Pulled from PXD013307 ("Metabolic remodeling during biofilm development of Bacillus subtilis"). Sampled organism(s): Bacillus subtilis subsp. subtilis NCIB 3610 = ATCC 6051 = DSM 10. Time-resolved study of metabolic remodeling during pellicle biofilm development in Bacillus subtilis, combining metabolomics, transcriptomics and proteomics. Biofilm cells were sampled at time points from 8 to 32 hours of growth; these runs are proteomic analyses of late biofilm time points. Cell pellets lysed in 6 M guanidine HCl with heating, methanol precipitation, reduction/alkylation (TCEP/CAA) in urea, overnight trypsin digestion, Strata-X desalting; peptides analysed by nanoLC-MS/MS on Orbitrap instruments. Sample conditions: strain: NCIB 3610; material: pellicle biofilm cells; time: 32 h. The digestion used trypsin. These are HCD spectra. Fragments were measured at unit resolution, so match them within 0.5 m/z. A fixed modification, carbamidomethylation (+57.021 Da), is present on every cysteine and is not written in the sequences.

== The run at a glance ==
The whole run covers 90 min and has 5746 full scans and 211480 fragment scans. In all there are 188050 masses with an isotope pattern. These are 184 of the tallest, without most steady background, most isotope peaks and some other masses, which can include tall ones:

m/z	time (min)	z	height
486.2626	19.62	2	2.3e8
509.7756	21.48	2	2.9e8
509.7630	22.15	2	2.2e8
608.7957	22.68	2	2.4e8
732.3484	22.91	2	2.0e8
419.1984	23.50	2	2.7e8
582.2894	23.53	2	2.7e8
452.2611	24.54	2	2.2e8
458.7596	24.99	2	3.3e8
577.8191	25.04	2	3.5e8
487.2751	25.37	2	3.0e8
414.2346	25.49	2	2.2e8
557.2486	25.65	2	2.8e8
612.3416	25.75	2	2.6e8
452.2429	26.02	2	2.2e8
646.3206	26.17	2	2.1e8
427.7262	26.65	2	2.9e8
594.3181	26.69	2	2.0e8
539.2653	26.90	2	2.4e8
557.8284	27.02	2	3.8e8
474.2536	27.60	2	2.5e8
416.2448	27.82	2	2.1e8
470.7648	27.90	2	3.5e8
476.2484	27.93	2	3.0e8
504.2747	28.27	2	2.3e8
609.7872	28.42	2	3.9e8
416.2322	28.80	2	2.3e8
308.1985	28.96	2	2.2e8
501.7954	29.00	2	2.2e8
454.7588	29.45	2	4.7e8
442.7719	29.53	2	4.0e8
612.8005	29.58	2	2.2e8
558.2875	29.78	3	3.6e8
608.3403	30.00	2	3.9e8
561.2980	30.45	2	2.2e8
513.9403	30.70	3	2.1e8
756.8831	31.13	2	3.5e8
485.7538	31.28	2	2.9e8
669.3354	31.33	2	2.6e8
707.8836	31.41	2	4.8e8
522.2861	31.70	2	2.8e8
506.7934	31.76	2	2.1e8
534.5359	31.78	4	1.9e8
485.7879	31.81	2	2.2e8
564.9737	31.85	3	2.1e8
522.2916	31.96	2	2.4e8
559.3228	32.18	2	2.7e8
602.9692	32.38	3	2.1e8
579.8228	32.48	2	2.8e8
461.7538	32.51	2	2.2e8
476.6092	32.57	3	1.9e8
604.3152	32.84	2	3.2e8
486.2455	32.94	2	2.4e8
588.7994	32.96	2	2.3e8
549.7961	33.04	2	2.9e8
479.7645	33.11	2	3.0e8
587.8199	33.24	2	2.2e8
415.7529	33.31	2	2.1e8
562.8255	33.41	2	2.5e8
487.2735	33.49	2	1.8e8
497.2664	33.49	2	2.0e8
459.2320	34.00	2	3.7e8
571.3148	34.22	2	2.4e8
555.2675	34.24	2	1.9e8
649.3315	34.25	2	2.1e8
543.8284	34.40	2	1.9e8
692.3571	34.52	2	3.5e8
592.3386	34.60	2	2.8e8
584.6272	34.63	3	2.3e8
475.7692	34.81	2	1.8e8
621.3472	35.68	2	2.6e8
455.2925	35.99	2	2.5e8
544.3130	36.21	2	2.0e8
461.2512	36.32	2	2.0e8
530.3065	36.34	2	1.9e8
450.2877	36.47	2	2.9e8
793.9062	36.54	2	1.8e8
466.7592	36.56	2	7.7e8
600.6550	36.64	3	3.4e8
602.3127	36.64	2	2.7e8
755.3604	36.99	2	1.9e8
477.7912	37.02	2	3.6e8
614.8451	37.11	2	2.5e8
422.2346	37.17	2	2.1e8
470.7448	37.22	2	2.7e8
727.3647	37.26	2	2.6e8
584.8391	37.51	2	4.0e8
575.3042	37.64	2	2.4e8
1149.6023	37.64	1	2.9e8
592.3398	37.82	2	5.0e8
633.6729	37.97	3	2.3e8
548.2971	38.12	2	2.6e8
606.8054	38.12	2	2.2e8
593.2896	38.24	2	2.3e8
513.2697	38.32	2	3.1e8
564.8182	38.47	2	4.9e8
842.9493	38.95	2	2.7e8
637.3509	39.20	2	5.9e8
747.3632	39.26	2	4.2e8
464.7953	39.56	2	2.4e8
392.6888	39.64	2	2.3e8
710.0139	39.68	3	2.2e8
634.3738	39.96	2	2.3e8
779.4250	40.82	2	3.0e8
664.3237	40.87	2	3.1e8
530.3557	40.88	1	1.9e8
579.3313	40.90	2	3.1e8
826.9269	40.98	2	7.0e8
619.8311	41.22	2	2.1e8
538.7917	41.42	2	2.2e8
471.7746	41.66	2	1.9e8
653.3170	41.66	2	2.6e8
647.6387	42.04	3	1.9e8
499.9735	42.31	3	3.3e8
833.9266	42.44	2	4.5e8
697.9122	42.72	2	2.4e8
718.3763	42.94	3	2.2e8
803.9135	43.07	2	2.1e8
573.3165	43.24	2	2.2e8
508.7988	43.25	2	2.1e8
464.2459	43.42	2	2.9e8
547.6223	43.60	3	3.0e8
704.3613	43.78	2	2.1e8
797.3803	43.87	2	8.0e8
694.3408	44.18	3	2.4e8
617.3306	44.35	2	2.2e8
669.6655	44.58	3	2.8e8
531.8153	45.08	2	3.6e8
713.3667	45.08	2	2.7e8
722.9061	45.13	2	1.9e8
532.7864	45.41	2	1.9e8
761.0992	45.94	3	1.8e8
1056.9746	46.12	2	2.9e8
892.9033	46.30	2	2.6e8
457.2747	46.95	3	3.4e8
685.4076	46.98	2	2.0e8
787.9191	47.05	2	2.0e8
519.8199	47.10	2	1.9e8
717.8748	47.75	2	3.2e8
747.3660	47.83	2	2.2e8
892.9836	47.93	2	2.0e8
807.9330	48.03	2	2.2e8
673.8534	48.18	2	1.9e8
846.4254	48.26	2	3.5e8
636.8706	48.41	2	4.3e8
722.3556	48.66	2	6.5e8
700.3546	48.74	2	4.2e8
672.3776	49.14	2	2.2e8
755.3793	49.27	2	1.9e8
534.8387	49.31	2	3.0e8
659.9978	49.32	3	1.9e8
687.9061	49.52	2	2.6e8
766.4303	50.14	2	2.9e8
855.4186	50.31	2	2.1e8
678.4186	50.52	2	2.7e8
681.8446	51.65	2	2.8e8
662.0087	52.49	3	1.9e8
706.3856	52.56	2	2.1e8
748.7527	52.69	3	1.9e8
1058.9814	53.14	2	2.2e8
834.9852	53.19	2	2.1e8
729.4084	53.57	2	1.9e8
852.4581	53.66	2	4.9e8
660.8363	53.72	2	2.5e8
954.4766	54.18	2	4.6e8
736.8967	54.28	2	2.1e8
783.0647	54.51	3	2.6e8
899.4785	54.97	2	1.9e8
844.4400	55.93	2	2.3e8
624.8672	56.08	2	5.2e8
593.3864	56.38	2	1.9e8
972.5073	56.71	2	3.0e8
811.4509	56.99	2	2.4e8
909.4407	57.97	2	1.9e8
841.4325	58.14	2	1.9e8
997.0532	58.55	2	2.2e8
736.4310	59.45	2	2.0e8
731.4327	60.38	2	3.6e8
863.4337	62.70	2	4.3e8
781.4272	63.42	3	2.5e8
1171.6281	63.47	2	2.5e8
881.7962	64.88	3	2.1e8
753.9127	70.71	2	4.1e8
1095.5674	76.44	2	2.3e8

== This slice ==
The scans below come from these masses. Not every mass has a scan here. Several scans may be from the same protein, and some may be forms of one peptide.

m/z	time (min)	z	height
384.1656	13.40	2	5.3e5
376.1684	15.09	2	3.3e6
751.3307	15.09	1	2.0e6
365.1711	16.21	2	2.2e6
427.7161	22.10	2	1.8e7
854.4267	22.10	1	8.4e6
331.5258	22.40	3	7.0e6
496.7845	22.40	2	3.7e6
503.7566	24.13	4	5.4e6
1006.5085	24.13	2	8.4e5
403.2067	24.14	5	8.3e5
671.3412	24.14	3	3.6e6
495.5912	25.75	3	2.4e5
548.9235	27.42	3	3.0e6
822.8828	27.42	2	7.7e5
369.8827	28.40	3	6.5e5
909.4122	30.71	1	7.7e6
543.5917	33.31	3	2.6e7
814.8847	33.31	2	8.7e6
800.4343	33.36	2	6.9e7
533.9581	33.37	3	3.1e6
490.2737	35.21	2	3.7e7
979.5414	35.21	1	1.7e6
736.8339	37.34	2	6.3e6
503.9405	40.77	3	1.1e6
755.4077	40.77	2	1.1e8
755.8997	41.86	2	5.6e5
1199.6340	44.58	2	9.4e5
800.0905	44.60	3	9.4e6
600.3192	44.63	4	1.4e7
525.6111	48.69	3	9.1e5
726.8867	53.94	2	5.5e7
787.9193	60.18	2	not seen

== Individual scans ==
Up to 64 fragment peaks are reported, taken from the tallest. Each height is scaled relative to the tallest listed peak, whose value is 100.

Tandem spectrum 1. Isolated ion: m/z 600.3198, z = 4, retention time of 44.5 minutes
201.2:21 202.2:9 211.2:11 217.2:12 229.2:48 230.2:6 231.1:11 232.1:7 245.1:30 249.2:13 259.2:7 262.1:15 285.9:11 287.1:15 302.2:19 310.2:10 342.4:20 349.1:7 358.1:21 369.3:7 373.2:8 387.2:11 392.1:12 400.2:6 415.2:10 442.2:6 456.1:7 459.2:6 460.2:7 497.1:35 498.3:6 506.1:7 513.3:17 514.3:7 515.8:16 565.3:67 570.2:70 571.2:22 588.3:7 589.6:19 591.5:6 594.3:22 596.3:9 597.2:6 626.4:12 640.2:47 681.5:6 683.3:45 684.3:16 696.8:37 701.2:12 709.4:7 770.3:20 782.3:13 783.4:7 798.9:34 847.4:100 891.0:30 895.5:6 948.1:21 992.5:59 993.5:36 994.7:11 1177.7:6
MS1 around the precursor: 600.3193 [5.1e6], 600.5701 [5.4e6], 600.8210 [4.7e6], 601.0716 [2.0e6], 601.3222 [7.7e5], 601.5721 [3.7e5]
Ranked matches: {"IDEFNSPGFITGKPLVLGGSHGR": "very strong"}
From: Cryptic catabolic NAD-specific glutamate dehydrogenase GudB (gudB, P50735)
Identified fragments:
ion	m/z
b2	229.2
y6²⁺	285.9
b5²⁺	310.2
y7²⁺	342.4
b3	358.1
y3	369.3
y4	456.1
y10²⁺	497.1
y5	513.3
y5+i	514.3
y17³⁺	565.3
y6	570.2
y6+i	571.2
y12²⁺	589.6
y18³⁺	594.3
y13²⁺ or b12²⁺	640.2
y7	683.3
y7+i	684.3
y14²⁺	696.8
y15²⁺	770.3
y8	782.3
y8+i	783.4
y16²⁺	798.9
y17²⁺	847.4
y9	895.5
y10	992.5
y10+i	993.5
y12	1177.7

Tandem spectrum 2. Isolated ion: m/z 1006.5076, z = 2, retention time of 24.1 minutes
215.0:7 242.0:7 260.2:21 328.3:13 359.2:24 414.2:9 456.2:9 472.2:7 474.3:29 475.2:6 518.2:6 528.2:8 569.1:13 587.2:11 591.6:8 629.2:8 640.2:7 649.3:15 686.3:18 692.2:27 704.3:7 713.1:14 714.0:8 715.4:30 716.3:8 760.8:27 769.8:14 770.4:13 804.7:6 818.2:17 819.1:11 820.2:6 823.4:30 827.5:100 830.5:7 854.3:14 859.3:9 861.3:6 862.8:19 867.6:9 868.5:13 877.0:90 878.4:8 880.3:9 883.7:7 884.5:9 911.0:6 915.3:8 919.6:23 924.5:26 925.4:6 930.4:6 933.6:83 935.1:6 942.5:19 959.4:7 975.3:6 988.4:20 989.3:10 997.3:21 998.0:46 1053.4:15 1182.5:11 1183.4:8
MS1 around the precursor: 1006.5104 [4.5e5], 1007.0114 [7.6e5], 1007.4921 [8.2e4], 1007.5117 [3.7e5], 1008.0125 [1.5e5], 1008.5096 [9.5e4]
Ranked matches: {"AADRNTGHTEEDKLDVLK": "very strong"}
From: Cryptic catabolic NAD-specific glutamate dehydrogenase GudB (gudB, P50735)
Identified fragments:
ion	m/z
y2	260.2
y3	359.2
b4	414.2
y4-H2O	456.2
y4	474.3
y4+i	475.2
b5	528.2
y5	587.2
b6	629.2
b12²⁺	649.3
b7	686.3
y6	715.4
y6+i	716.3
b8	823.4
b15²⁺	827.5
y7	830.5
b16²⁺	877.0
y15²⁺	878.4
b9	924.5
b9+i	925.4
b17²⁺	933.6
y8-NH3	942.5
y8	959.4
precursor-H2O²⁺	997.3
b10	1053.4
b11	1182.5
b11+i	1183.4

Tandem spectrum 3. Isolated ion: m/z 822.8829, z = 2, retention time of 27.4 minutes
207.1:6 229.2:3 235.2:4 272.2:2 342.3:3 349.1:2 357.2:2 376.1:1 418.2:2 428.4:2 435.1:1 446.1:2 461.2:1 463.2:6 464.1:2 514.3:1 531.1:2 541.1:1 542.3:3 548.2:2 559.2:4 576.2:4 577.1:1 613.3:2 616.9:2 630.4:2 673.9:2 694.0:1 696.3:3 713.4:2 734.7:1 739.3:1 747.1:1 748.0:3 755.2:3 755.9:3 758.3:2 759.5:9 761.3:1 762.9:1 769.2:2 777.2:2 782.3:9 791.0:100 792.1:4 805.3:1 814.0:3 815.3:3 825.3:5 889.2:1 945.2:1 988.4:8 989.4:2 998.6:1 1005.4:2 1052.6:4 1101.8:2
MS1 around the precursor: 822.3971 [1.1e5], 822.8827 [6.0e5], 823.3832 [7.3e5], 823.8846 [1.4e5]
Ranked matches: {"SFNNIYEM(ox)ANNRR": "strong"}
From: Cryptic catabolic NAD-specific glutamate dehydrogenase GudB (gudB, P50735)
Identified fragments:
ion	m/z
a2	207.1
b2	235.2
b3	349.1
b4	463.2
b4+i	464.1
y4-NH3	542.3
b5	576.2
b5+i	577.1
y6-H2O	759.5
precursor-H2O²⁺	814.0
y8-NH3	1052.6

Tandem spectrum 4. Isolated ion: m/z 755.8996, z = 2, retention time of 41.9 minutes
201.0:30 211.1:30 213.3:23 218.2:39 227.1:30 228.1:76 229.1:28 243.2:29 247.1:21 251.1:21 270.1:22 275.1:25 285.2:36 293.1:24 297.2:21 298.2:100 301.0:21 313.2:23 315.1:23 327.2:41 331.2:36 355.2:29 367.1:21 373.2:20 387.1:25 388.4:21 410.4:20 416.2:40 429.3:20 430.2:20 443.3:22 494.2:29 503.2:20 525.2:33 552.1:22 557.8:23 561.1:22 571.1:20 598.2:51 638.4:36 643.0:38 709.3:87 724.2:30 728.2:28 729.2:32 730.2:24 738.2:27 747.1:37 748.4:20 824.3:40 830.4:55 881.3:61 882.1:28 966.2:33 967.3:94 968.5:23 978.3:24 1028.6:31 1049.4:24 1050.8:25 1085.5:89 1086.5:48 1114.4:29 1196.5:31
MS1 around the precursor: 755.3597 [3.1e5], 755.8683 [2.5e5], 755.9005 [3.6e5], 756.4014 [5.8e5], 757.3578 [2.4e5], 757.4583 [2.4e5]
Ranked matches: {"VVVQGFGN(deam)AGSYLAK": "very strong"}
From: Cryptic catabolic NAD-specific glutamate dehydrogenase GudB (gudB, P50735)
Identified fragments:
ion	m/z
y2	218.2
a3	270.1
b3	298.2
y3-H2O	313.2
y3	331.2
y7²⁺	355.2
y4	494.2
y6	638.4
y7	709.3
precursor-H2O²⁺	747.1
y8	824.3
y9	881.3
y9+i	882.1
y10	1028.6
y11	1085.5
y11+i	1086.5

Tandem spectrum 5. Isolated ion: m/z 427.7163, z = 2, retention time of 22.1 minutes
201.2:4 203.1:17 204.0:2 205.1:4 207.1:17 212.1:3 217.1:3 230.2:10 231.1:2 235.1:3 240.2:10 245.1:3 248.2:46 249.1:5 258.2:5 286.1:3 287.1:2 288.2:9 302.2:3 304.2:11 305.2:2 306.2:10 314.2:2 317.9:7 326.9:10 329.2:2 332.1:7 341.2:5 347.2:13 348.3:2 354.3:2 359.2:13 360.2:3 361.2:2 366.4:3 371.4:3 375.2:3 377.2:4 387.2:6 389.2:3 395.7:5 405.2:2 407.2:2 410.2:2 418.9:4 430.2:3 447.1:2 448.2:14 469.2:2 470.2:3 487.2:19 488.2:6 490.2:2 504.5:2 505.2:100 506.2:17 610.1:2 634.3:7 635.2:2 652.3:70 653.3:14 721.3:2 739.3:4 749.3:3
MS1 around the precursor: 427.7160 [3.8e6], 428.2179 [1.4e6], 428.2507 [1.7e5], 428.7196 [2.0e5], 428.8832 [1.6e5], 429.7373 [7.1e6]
Ranked matches: {"DSFGTVTK": "very strong"}
From: Cryptic catabolic NAD-specific glutamate dehydrogenase GudB (gudB, P50735)
Identified fragments:
ion	m/z
b2	203.1
y2-H2O	230.2
y2	248.2
y6²⁺	326.9
y3-H2O	329.2
b3-H2O	332.1
y3	347.2
b4-H2O	389.2
y4-H2O	430.2
y4	448.2
y5-H2O	487.2
b5-H2O	490.2
y5	505.2
y5+i	506.2
y6-H2O	634.3
y6-H2O+i	635.2
y6	652.3
y6+i	653.3
y7-H2O	721.3
y7	739.3

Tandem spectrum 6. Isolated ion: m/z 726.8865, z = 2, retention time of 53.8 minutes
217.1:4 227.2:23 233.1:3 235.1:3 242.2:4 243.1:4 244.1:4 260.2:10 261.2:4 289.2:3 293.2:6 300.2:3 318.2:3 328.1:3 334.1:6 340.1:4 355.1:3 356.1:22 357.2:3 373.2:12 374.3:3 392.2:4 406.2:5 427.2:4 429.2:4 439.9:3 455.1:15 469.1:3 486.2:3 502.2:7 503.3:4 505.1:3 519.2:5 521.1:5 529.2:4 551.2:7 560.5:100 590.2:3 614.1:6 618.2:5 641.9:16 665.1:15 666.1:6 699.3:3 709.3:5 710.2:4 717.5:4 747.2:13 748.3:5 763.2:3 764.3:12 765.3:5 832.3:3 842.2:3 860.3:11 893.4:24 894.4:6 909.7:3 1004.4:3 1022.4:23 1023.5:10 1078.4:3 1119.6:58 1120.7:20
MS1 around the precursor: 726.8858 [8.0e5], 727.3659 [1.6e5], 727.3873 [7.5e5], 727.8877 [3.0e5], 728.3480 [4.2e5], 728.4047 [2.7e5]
Ranked matches: {"LGYPEEVYELLK": "very strong"}
From: Cryptic catabolic NAD-specific glutamate dehydrogenase GudB (gudB, P50735)
Identified fragments:
ion	m/z
y2-H2O	242.2
y2	260.2
b3	334.1
y3-NH3	356.1
y3-NH3+i	357.2
y3	373.2
y3+i	374.3
y4	502.2
y9²⁺	560.5
y10²⁺	641.9
y5	665.1
y5+i	666.1
y6	764.3
y6+i	765.3
y7	893.4
y7+i	894.4
y8-H2O	1004.4
y8	1022.4
y8+i	1023.5
y9	1119.6
y9+i	1120.7

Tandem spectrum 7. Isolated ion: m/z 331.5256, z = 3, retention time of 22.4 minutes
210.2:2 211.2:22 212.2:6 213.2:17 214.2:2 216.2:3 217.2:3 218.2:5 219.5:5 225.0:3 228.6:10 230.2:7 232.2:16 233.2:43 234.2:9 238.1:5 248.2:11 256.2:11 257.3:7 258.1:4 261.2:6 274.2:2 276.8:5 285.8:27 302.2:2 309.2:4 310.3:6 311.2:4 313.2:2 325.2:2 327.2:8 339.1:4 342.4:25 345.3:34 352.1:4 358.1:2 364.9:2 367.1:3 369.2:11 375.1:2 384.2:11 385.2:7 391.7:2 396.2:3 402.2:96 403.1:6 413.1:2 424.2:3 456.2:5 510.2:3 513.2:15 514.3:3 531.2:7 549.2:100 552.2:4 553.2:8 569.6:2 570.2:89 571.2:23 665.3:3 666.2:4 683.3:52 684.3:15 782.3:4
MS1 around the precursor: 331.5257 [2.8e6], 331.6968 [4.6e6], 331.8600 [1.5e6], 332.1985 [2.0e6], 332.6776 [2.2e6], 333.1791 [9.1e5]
Compared with scan 1, this peptide measures about 1405.70 Da lighter. The peaks in common include scan 1's y3, y4, y5, y6, y6²⁺, y7, y7²⁺ and y8.
Ranked matches: {"PLVLGGSHGR": "very strong"}
From: Cryptic catabolic NAD-specific glutamate dehydrogenase GudB (gudB, P50735)
Identified fragments:
ion	m/z
b2	211.2
y4²⁺ or y7³⁺	228.6
y2	232.2
y5-H2O²⁺	248.2
y6²⁺	285.8
b3	310.3
y7²⁺	342.4
y3	369.2
y4	456.2
y5	513.2
y5+i	514.3
y6	570.2
y6+i	571.2
y7	683.3
y7+i	684.3
y8	782.3

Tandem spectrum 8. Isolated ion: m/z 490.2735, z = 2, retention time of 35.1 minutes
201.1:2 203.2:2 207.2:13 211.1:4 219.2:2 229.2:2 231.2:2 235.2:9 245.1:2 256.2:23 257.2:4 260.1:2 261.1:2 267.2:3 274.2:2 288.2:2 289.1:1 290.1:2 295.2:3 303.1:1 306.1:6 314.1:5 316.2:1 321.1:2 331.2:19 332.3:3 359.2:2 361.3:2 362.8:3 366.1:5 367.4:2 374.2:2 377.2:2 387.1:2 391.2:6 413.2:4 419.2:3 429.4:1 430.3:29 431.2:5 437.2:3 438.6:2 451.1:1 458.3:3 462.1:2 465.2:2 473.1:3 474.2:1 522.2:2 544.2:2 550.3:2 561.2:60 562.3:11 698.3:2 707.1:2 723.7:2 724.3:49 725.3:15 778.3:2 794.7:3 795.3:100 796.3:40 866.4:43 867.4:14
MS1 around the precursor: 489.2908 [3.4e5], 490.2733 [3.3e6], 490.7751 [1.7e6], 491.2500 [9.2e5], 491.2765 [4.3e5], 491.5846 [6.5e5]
Ranked matches: {"LAAYMVGVR": "very strong"}
From: Cryptic catabolic NAD-specific glutamate dehydrogenase GudB (gudB, P50735)
Identified fragments:
ion	m/z
b3	256.2
y2	274.2
y3-NH3	314.1
y3	331.2
y6²⁺	362.8
a4	391.2
y4-NH3	413.2
b4	419.2
y4	430.3
y4+i	431.2
y5-NH3	544.2
y5	561.2
y5+i	562.3
y6	724.3
y6+i	725.3
y7	795.3
y7+i	796.3
y8	866.4
y8+i	867.4

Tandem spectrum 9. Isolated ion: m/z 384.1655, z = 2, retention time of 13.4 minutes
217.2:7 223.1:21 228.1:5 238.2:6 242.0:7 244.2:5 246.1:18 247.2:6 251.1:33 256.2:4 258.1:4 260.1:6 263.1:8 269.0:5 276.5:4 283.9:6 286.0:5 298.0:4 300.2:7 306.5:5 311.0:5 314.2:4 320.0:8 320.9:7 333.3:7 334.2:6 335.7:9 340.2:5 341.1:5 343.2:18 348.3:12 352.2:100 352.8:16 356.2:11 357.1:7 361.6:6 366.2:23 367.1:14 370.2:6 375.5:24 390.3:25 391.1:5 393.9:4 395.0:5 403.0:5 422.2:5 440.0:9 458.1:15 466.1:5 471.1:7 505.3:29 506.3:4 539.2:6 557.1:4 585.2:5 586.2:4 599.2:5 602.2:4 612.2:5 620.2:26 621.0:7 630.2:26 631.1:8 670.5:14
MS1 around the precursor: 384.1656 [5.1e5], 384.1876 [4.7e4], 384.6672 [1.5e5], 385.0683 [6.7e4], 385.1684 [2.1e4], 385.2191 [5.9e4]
Ranked matches: {"M(ox)DDGSVK": "very strong"}
From: Cryptic catabolic NAD-specific glutamate dehydrogenase GudB (gudB, P50735)
Identified fragments:
ion	m/z
y2	246.1
b2	263.1
y3	333.3
y4	390.3
y4+i	391.1
y5	505.3
y5+i	506.3
y6-H2O	602.2
y6	620.2
y6+i	621.0

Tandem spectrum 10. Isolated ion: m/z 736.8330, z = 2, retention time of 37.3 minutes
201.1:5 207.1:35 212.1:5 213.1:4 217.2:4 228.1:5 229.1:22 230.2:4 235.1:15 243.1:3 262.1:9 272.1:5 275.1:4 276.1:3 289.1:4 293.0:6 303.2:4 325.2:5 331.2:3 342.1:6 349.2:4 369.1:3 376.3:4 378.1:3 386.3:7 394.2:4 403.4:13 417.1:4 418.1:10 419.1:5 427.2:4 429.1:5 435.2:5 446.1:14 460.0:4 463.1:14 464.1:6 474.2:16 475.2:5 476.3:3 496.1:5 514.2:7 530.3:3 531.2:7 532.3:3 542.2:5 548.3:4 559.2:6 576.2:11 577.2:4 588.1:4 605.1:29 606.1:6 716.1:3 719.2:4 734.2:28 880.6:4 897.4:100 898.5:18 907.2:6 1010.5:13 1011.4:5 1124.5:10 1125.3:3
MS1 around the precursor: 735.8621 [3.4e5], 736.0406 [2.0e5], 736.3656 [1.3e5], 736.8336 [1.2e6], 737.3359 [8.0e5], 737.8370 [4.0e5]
Compared with scan 3, the neutral mass is about 172.10 Da lighter. Recurring here: that scan's b2, b3, b4 and b5.
Ranked matches: {"SFNNIYEMANNR": "very strong"}
From: Cryptic catabolic NAD-specific glutamate dehydrogenase GudB (gudB, P50735)
Identified fragments:
ion	m/z
a2	207.1
b2-H2O	217.2
b2	235.1
y2-NH3	272.1
y2	289.1
b3-H2O	331.2
b3	349.2
y3	403.4
a4	435.2
b4-NH3	446.1
b4	463.1
b4+i	464.1
y4	474.2
y4+i	475.2
a5	548.3
b5-NH3	559.2
b5	576.2
b5+i	577.2
y5	605.1
y5+i	606.1
y6	734.2
y7	897.4
y7+i	898.5
y8	1010.5
y8+i	1011.4
y9	1124.5
y9+i	1125.3

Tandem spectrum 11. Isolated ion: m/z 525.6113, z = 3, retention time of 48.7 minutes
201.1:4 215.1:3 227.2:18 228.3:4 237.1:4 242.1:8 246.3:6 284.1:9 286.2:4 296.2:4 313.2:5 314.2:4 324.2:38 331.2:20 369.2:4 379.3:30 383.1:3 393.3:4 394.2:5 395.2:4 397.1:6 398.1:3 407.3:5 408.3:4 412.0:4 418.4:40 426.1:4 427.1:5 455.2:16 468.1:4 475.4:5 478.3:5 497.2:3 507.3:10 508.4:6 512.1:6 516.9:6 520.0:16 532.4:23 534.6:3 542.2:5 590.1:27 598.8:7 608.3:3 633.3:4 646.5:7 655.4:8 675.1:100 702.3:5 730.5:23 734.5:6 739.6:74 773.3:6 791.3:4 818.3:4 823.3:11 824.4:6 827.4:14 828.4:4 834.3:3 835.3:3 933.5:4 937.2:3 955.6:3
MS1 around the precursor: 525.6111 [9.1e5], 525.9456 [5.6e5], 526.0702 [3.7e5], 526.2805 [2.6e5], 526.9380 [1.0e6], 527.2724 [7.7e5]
Ranked matches: {"PEGLDIDYLLDRR": "very strong"}
From: Cryptic catabolic NAD-specific glutamate dehydrogenase GudB (gudB, P50735)
Identified fragments:
ion	m/z
b2	227.2
b3	284.1
y2	331.2
b4-H2O	379.3
b4	397.1
y6²⁺	418.4
b5	512.1
precursor-H2O³⁺	520.0
y8²⁺	532.4
y9²⁺	590.1
y10²⁺	646.5
y5-NH3	655.4
y11²⁺	675.1
y12-H2O²⁺	730.5
y12²⁺	739.6

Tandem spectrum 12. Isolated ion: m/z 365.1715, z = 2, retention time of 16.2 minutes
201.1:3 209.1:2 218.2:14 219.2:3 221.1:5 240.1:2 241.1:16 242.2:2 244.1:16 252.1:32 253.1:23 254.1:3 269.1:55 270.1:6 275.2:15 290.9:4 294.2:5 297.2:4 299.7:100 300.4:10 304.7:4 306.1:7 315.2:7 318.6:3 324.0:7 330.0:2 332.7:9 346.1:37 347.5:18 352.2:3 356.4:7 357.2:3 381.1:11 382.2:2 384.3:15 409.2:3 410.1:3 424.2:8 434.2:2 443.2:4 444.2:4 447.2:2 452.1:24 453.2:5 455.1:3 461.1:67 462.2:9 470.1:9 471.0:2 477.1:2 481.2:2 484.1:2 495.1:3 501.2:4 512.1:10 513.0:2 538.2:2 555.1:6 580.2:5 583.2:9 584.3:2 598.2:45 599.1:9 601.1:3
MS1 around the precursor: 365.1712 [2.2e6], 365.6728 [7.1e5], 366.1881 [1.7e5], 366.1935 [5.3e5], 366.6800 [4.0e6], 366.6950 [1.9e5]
Ranked matches: {"MHDAGAK": "very strong"}
From: Cryptic catabolic NAD-specific glutamate dehydrogenase GudB (gudB, P50735) (or a close relative)
Identified fragments:
ion	m/z
y2-NH3	201.1
y2	218.2
a2	241.1
b2	269.1
y3	275.2
y6²⁺	299.7
y4	346.1
b3	384.3
y5-H2O	443.2
y5-NH3	444.2
b4	455.1
y5	461.1
y5+i	462.2
b5	512.1
b5+i	513.0
b6	583.2
b6+i	584.3
y6	598.2
y6+i	599.1

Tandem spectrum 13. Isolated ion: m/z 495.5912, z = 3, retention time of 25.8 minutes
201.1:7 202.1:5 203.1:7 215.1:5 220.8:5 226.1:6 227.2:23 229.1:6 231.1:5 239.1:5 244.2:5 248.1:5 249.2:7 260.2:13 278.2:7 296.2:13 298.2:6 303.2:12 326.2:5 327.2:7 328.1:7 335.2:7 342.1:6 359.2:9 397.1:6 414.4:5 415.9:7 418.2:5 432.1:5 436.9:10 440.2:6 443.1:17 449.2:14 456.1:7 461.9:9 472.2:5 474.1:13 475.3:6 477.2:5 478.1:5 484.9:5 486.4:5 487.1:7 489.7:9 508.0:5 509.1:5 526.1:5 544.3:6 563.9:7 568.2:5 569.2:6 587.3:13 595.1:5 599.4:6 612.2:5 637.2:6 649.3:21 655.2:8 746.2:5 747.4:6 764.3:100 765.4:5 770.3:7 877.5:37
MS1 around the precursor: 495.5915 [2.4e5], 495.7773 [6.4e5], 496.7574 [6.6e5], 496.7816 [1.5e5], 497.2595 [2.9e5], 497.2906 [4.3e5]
Against scan 2, this peptide measures about 527.25 Da lighter. The peaks in common include that scan's y2, y3, y4 and y5. Moved by the same mass: scan 2's b8 to 296.2 (b3 here), b9 to 397.1 (b4 here), b10 to 526.1 (b5 here), b11 to 655.2 (b6 here).
Ranked matches: {"TGHTEEDKLDVLK": "very strong"}
From: Cryptic catabolic NAD-specific glutamate dehydrogenase GudB (gudB, P50735)
Identified fragments:
ion	m/z
y2	260.2
b3	296.2
y3	359.2
b4	397.1
y7²⁺	415.9
y11³⁺	443.1
y12³⁺	461.9
y4	474.1
precursor-H2O³⁺	489.7
b5	526.1
y5	587.3
b6	655.2
b7	770.3

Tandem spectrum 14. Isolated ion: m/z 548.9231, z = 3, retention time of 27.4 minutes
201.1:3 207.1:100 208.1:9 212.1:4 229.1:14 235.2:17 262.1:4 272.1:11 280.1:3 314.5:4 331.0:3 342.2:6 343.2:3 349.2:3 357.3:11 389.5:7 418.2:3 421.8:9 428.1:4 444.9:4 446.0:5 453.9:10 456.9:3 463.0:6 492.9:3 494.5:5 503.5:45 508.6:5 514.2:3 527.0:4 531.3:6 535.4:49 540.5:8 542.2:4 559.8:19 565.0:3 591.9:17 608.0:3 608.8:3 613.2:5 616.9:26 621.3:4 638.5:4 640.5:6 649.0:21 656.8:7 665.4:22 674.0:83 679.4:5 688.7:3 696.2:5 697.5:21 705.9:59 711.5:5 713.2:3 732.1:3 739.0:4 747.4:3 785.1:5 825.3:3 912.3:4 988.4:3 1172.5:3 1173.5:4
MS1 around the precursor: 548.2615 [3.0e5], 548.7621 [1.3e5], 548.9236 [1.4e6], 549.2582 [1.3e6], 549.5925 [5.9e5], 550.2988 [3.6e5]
Ranked matches: {"SFNNIYEM(ox)ANNRR": "very strong"}
From: Cryptic catabolic NAD-specific glutamate dehydrogenase GudB (gudB, P50735)
Identified fragments:
ion	m/z
a2	207.1
b2	235.2
b3	349.2
y8³⁺	357.3
y7²⁺	453.9
y8²⁺	535.4
y9²⁺ or b10-H2O²⁺	591.9
y10²⁺ or b11-H2O²⁺	649.0
y11²⁺	705.9

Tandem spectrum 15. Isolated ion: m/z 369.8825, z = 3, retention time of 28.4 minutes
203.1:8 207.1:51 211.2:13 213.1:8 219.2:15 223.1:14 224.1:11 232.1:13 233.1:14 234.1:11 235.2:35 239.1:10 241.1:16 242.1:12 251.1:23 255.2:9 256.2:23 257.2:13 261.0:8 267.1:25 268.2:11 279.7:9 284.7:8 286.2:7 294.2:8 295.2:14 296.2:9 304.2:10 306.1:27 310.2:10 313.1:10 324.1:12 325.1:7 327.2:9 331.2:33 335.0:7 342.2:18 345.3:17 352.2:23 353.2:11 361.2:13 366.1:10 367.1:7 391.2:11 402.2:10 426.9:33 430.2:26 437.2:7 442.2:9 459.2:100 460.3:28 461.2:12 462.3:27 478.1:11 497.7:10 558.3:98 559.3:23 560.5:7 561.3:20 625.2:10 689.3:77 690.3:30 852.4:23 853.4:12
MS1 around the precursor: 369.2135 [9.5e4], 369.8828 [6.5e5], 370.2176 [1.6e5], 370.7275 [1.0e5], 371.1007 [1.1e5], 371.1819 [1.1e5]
Against scan 8, the neutral mass is about 128.09 Da heavier. Recurring here: that scan's b3. Moved by the same mass: that scan's y2 to 402.2 (y3 here), y3 to 459.2 (y4 here), y4 to 558.3 (y5 here), y5 to 689.3 (y6 here), y6 to 852.4 (y7 here).
Ranked matches: {"LAAYMVGVRK": "very strong"}
From: Cryptic catabolic NAD-specific glutamate dehydrogenase GudB (gudB, P50735)
Identified fragments:
ion	m/z
b3	256.2
y5²⁺	279.7
y2-NH3	286.2
y6²⁺	345.3
y3	402.2
y7²⁺	426.9
y4-NH3	442.2
y4	459.2
y4+i	460.3
y8²⁺	462.3
y9²⁺	497.7
y5	558.3
y5+i	559.3
y6	689.3
y6+i	690.3
y7	852.4
y7+i	853.4

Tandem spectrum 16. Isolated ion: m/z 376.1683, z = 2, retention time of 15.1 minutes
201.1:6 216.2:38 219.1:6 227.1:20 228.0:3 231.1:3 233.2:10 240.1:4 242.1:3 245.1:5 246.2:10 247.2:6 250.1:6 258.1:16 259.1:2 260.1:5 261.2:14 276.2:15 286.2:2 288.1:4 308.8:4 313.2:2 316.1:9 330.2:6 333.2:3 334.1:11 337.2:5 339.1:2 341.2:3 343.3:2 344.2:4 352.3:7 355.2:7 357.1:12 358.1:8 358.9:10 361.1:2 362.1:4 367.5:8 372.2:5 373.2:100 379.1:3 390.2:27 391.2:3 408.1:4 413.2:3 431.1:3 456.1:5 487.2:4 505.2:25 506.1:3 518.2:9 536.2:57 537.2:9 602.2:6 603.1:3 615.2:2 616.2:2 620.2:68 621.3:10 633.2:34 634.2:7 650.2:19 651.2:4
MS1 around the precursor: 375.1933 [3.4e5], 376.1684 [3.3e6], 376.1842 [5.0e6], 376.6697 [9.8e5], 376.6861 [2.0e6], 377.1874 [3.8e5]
Relative to scan 9, this peptide measures about 15.99 Da lighter. Shared peaks include that scan's y2, y3, y4, y5 and y6.
Ranked matches: {"MDDGSVK": "very strong"}
From: Cryptic catabolic NAD-specific glutamate dehydrogenase GudB (gudB, P50735)
Identified fragments:
ion	m/z
a2	219.1
y2	246.2
y3-NH3	316.1
y3	333.2
a3	334.1
b3	362.1
y4-H2O	372.2
y4	390.2
y4+i	391.2
y5-H2O	487.2
y5	505.2
y6-H2O	602.2
y6	620.2
y6+i	621.3

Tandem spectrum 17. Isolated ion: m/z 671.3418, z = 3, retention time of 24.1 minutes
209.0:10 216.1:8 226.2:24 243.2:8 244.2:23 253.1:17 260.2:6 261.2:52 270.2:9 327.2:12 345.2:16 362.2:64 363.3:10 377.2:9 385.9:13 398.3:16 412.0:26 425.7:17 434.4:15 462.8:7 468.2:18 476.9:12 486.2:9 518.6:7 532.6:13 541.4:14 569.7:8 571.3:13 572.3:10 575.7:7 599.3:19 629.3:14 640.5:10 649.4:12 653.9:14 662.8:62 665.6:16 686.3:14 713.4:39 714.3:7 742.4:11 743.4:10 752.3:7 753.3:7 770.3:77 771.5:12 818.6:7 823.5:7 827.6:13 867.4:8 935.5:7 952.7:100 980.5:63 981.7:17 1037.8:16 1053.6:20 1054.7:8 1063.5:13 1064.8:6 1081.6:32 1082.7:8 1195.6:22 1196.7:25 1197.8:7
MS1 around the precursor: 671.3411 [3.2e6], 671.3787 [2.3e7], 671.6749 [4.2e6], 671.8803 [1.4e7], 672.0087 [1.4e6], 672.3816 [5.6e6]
The same neutral mass as scan 2, in a different charge state and at about the same time. The peaks in common include that scan's b6, b7, b8, b10, b12²⁺, b15²⁺ and y2.
Ranked matches: {"AADRNTGHTEEDKLDVLK": "very strong"}
From: Cryptic catabolic NAD-specific glutamate dehydrogenase GudB (gudB, P50735)
Identified fragments:
ion	m/z
y2-NH3	243.2
y2	260.2
b9²⁺	462.8
b6	629.3
b12-H2O²⁺	640.5
b12²⁺	649.4
precursor-H2O³⁺	665.6
b7	686.3
b13²⁺	713.4
b14²⁺	770.3
b15-H2O²⁺	818.6
b8	823.5
b15²⁺	827.6
y16²⁺	935.5
b10	1053.6
b10+i	1054.7

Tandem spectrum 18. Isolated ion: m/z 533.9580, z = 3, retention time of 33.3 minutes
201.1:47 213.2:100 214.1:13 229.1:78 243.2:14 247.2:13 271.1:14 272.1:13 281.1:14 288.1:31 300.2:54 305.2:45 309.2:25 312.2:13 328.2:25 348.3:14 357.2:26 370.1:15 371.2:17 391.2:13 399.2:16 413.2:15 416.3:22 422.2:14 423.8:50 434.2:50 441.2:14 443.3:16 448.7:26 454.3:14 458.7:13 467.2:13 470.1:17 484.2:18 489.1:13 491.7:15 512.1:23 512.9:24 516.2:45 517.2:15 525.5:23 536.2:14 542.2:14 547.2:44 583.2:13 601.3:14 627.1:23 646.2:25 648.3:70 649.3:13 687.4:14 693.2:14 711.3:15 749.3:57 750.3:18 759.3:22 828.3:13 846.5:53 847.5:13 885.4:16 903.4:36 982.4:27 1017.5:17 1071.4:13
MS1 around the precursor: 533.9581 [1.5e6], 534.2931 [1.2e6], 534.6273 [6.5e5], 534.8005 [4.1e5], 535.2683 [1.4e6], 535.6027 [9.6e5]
Ranked matches: {"IVVEAANGPTTLEGTK": "very strong"}
From: Cryptic catabolic NAD-specific glutamate dehydrogenase GudB (gudB, P50735)
Identified fragments:
ion	m/z
b2	213.2
y3	305.2
b3	312.2
y4-H2O	416.3
y8²⁺	423.8
y4	434.2
b4	441.2
b5	512.1
y5	547.2
b6	583.2
y6 or b13²⁺	648.3
y7	749.3
y7+i	750.3
y8	846.5
y8+i	847.5
y9	903.4
y10	1017.5

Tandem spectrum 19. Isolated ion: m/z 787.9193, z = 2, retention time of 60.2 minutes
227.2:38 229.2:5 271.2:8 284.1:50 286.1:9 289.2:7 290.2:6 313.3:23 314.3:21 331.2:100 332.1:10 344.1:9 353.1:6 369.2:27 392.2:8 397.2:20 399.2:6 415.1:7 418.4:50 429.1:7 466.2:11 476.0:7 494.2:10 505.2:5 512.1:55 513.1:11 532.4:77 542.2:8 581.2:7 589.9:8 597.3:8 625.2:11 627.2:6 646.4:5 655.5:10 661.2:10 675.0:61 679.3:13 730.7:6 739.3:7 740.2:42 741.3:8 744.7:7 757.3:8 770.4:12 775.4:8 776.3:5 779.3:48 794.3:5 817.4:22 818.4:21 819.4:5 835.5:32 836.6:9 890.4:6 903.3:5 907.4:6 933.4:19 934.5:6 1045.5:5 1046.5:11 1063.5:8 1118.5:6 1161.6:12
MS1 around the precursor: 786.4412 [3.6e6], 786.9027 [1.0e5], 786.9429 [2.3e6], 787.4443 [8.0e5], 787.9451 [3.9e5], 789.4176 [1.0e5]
Same neutral mass as scan 11, at another charge, but 11 min later. Recurring here: that scan's b4, b5, y2, y6²⁺, y8²⁺, y9²⁺, y10²⁺ and y11²⁺.
Ranked matches: {"PEGLDIDYLLDRR": "strong"}
From: Cryptic catabolic NAD-specific glutamate dehydrogenase GudB (gudB, P50735)
Identified fragments:
ion	m/z
b2	227.2
b3	284.1
y2-H2O	313.3
y2	331.2
a4	369.2
b4	397.2
y6²⁺	418.4
y3-NH3	429.1
y7²⁺	476.0
b5-H2O	494.2
b5	512.1
b5+i	513.1
y8²⁺	532.4
y4-NH3	542.2
y9²⁺	589.9
a6	597.3
b6	625.2
y10²⁺	646.4
y11²⁺	675.0
b7	740.2
b7+i	741.3
precursor-H2O²⁺	779.3
y6-H2O	817.4
y6	835.5
y6+i	836.6
b8	903.3
y7-NH3	933.4
y7-NH3+i	934.5
y8-H2O	1045.5
y8-NH3	1046.5
y8	1063.5
y9-NH3	1161.6

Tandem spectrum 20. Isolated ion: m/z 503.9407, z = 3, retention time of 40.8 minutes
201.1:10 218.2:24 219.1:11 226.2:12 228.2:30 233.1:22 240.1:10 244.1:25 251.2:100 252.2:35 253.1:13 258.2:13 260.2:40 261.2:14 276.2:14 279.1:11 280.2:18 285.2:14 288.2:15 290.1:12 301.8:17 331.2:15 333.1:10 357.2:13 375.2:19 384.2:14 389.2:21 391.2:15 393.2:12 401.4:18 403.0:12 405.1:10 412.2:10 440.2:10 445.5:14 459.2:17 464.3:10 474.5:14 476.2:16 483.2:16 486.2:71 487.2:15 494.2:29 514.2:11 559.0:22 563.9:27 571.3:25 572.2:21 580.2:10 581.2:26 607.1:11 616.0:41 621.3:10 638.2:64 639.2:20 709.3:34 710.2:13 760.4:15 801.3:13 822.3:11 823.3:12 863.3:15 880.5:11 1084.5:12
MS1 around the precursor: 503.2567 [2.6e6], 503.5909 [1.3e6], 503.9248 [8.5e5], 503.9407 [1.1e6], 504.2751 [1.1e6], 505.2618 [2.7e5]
Against scan 4, the neutral mass is about 0.98 Da lighter. The peaks in common include scan 4's y2, y3, y4, y6 and y7.
Ranked matches: {"VVVQGFGNAGSYLAK": "very strong"}
From: Cryptic catabolic NAD-specific glutamate dehydrogenase GudB (gudB, P50735)
Identified fragments:
ion	m/z
y2-NH3	201.1
y2	218.2
b3-H2O	280.2
y3	331.2
b8²⁺	401.4
y8²⁺	412.2
y4-H2O	476.2
b5	483.2
y4	494.2
y10²⁺	514.2
y5 or b12-H2O²⁺	581.2
y12²⁺	607.1
y6-NH3	621.3
y6	638.2
y6+i	639.2
y7	709.3
y7+i	710.2
b8	801.3
y8	823.3
y9	880.5
y11	1084.5

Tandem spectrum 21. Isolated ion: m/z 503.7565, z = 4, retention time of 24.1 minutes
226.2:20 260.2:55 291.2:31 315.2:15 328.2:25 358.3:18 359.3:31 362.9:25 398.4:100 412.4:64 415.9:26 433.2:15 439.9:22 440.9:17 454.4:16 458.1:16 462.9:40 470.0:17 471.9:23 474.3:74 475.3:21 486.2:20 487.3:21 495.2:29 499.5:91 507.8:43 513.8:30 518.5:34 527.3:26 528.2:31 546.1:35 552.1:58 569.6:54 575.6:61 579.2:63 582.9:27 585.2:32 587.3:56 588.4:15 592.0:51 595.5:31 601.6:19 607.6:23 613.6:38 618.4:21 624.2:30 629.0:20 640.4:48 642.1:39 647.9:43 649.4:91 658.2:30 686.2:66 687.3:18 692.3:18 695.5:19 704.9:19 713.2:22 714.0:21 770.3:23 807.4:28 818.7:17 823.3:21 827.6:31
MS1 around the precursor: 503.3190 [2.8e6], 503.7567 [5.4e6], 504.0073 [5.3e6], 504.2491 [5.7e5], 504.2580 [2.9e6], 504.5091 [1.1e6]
Same neutral mass as scan 2, in a different charge state and at about the same time. Shared peaks include scan 2's b7, b8, b12²⁺, b15²⁺, y2, y3, y4 and y5.
Ranked matches: {"AADRNTGHTEEDKLDVLK": "very strong"}
From: Cryptic catabolic NAD-specific glutamate dehydrogenase GudB (gudB, P50735)
Identified fragments:
ion	m/z
y2	260.2
b6²⁺	315.2
y3	359.3
b8²⁺	412.4
y7²⁺	415.9
b9²⁺	462.9
y4	474.3
y4+i	475.3
precursor-H2O⁴⁺	499.5
b14³⁺	513.8
b10²⁺	527.3
b5	528.2
b15³⁺	552.1
b11-H2O²⁺	582.9
y5	587.3
y5+i	588.4
b11²⁺	592.0
y10²⁺	595.5
y16³⁺	624.2
y17³⁺	647.9
b12²⁺	649.4
b7	686.2
b7+i	687.3
y12²⁺	692.3
b13²⁺	713.2
b8	823.3
b15²⁺	827.6

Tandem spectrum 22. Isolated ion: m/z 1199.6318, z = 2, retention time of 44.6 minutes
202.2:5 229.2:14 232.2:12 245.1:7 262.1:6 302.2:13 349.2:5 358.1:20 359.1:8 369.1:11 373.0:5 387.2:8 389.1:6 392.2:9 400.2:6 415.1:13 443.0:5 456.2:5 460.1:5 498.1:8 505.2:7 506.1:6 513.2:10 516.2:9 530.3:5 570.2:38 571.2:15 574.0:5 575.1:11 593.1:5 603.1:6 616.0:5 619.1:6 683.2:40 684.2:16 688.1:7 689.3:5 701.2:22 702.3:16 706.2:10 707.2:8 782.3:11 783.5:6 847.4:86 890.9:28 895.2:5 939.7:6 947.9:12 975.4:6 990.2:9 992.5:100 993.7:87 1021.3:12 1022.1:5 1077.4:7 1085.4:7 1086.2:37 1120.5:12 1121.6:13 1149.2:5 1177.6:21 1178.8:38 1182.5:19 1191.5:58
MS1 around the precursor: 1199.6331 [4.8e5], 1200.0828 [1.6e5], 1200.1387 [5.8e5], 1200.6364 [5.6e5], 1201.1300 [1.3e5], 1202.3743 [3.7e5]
The same neutral mass as scan 1, at another charge and at about the same time. Shared peaks include that scan's y4, y5, y6, y7, y8, y10, y12 and y17²⁺.
Ranked matches: {"IDEFNSPGFITGKPLVLGGSHGR": "very strong"}
From: Cryptic catabolic NAD-specific glutamate dehydrogenase GudB (gudB, P50735)
Identified fragments:
ion	m/z
b2	229.2
y2	232.2
b3	358.1
y3	369.1
y4	456.2
b4	505.2
y5	513.2
y6	570.2
y6+i	571.2
b5	619.1
y7	683.2
y7+i	684.2
b6	706.2
y8	782.3
y8+i	783.5
y17²⁺	847.4
y18²⁺	890.9
y10-NH3	975.4
y10	992.5
y20²⁺	1021.3
y21²⁺	1085.4
b10 or y11	1120.5
y12	1177.6
precursor-NH3²⁺	1191.5

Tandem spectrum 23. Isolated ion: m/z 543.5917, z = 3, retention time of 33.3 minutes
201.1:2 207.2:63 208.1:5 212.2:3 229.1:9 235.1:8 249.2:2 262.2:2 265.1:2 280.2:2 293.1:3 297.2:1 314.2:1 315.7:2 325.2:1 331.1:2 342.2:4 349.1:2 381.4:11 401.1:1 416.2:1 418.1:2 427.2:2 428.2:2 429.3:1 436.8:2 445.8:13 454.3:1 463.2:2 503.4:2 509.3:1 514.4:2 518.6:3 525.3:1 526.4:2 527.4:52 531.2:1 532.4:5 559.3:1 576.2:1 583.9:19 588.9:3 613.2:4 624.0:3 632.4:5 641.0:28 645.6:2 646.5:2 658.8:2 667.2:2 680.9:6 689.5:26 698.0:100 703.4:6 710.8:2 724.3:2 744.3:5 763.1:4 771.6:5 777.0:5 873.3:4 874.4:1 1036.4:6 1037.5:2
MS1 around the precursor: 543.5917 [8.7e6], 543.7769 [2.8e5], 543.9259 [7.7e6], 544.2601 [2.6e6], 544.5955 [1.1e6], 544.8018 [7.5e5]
Against scan 14, the neutral mass is about 15.99 Da lighter. The peaks in common include scan 14's b2. Moved by the same mass, divided by the ion's charge: scan 14's y7²⁺ to 445.8, y8²⁺ to 527.4, y11²⁺ to 698.0.
Ranked matches: {"SFNNIYEMANNRR": "very strong"}
From: Cryptic catabolic NAD-specific glutamate dehydrogenase GudB (gudB, P50735)
Identified fragments:
ion	m/z
a2	207.2
b2	235.1
y5²⁺	315.7
y6²⁺	381.4
y7²⁺	445.8
y8²⁺	527.4
y9²⁺ or b10-H2O²⁺	583.9
y10²⁺ or b11-H2O²⁺	641.0
y11²⁺	698.0
y12²⁺	771.6

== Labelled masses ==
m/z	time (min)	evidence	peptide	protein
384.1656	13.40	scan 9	M(ox)DDGSVK	gudB
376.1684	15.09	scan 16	MDDGSVK	gudB
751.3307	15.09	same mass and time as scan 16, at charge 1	MDDGSVK	gudB
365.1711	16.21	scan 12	MHDAGAK	gudB (or a close relative)
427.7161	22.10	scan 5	DSFGTVTK	gudB
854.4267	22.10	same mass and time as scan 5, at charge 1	DSFGTVTK	gudB
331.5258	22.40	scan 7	PLVLGGSHGR	gudB
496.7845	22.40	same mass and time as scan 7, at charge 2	PLVLGGSHGR	gudB
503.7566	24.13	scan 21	AADRNTGHTEEDKLDVLK	gudB
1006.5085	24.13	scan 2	AADRNTGHTEEDKLDVLK	gudB
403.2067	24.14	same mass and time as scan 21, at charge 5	AADRNTGHTEEDKLDVLK	gudB
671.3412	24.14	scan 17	AADRNTGHTEEDKLDVLK	gudB
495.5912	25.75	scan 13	TGHTEEDKLDVLK	gudB
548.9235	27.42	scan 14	SFNNIYEM(ox)ANNRR	gudB
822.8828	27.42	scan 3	SFNNIYEM(ox)ANNRR	gudB
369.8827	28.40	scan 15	LAAYMVGVRK	gudB
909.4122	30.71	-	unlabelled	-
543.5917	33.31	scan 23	SFNNIYEMANNRR	gudB
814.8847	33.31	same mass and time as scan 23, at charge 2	SFNNIYEMANNRR	gudB
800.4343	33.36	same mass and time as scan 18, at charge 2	IVVEAANGPTTLEGTK	gudB
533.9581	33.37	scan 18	IVVEAANGPTTLEGTK	gudB
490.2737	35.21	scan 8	LAAYMVGVR	gudB
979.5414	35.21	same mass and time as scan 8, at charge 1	LAAYMVGVR	gudB
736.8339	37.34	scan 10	SFNNIYEMANNR	gudB
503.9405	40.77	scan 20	VVVQGFGNAGSYLAK	gudB
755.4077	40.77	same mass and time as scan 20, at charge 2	VVVQGFGNAGSYLAK	gudB
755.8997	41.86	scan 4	VVVQGFGN(deam)AGSYLAK	gudB
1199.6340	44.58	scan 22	IDEFNSPGFITGKPLVLGGSHGR	gudB
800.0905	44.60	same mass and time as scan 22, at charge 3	IDEFNSPGFITGKPLVLGGSHGR	gudB
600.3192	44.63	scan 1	IDEFNSPGFITGKPLVLGGSHGR	gudB
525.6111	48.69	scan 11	PEGLDIDYLLDRR	gudB
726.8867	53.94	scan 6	LGYPEEVYELLK	gudB
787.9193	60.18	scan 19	PEGLDIDYLLDRR	gudB

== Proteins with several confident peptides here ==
- Scans 1, 2, 3, 4, 5, 6, 7, 8, 9, 10, 11, 12, 13, 14, 15, 16, 17, 18, 19, 20, 21, 22 and 23: 15 peptides of Cryptic catabolic NAD-specific glutamate dehydrogenase GudB (gudB, P50735). These scans cover residues 2-19, 32-43, 57-63, 177-199, 227-241, 243-249, 263-283, 323-338, 390-402 and 407-416 of its 427 residues. 1 of the peptides could also come from a close relative.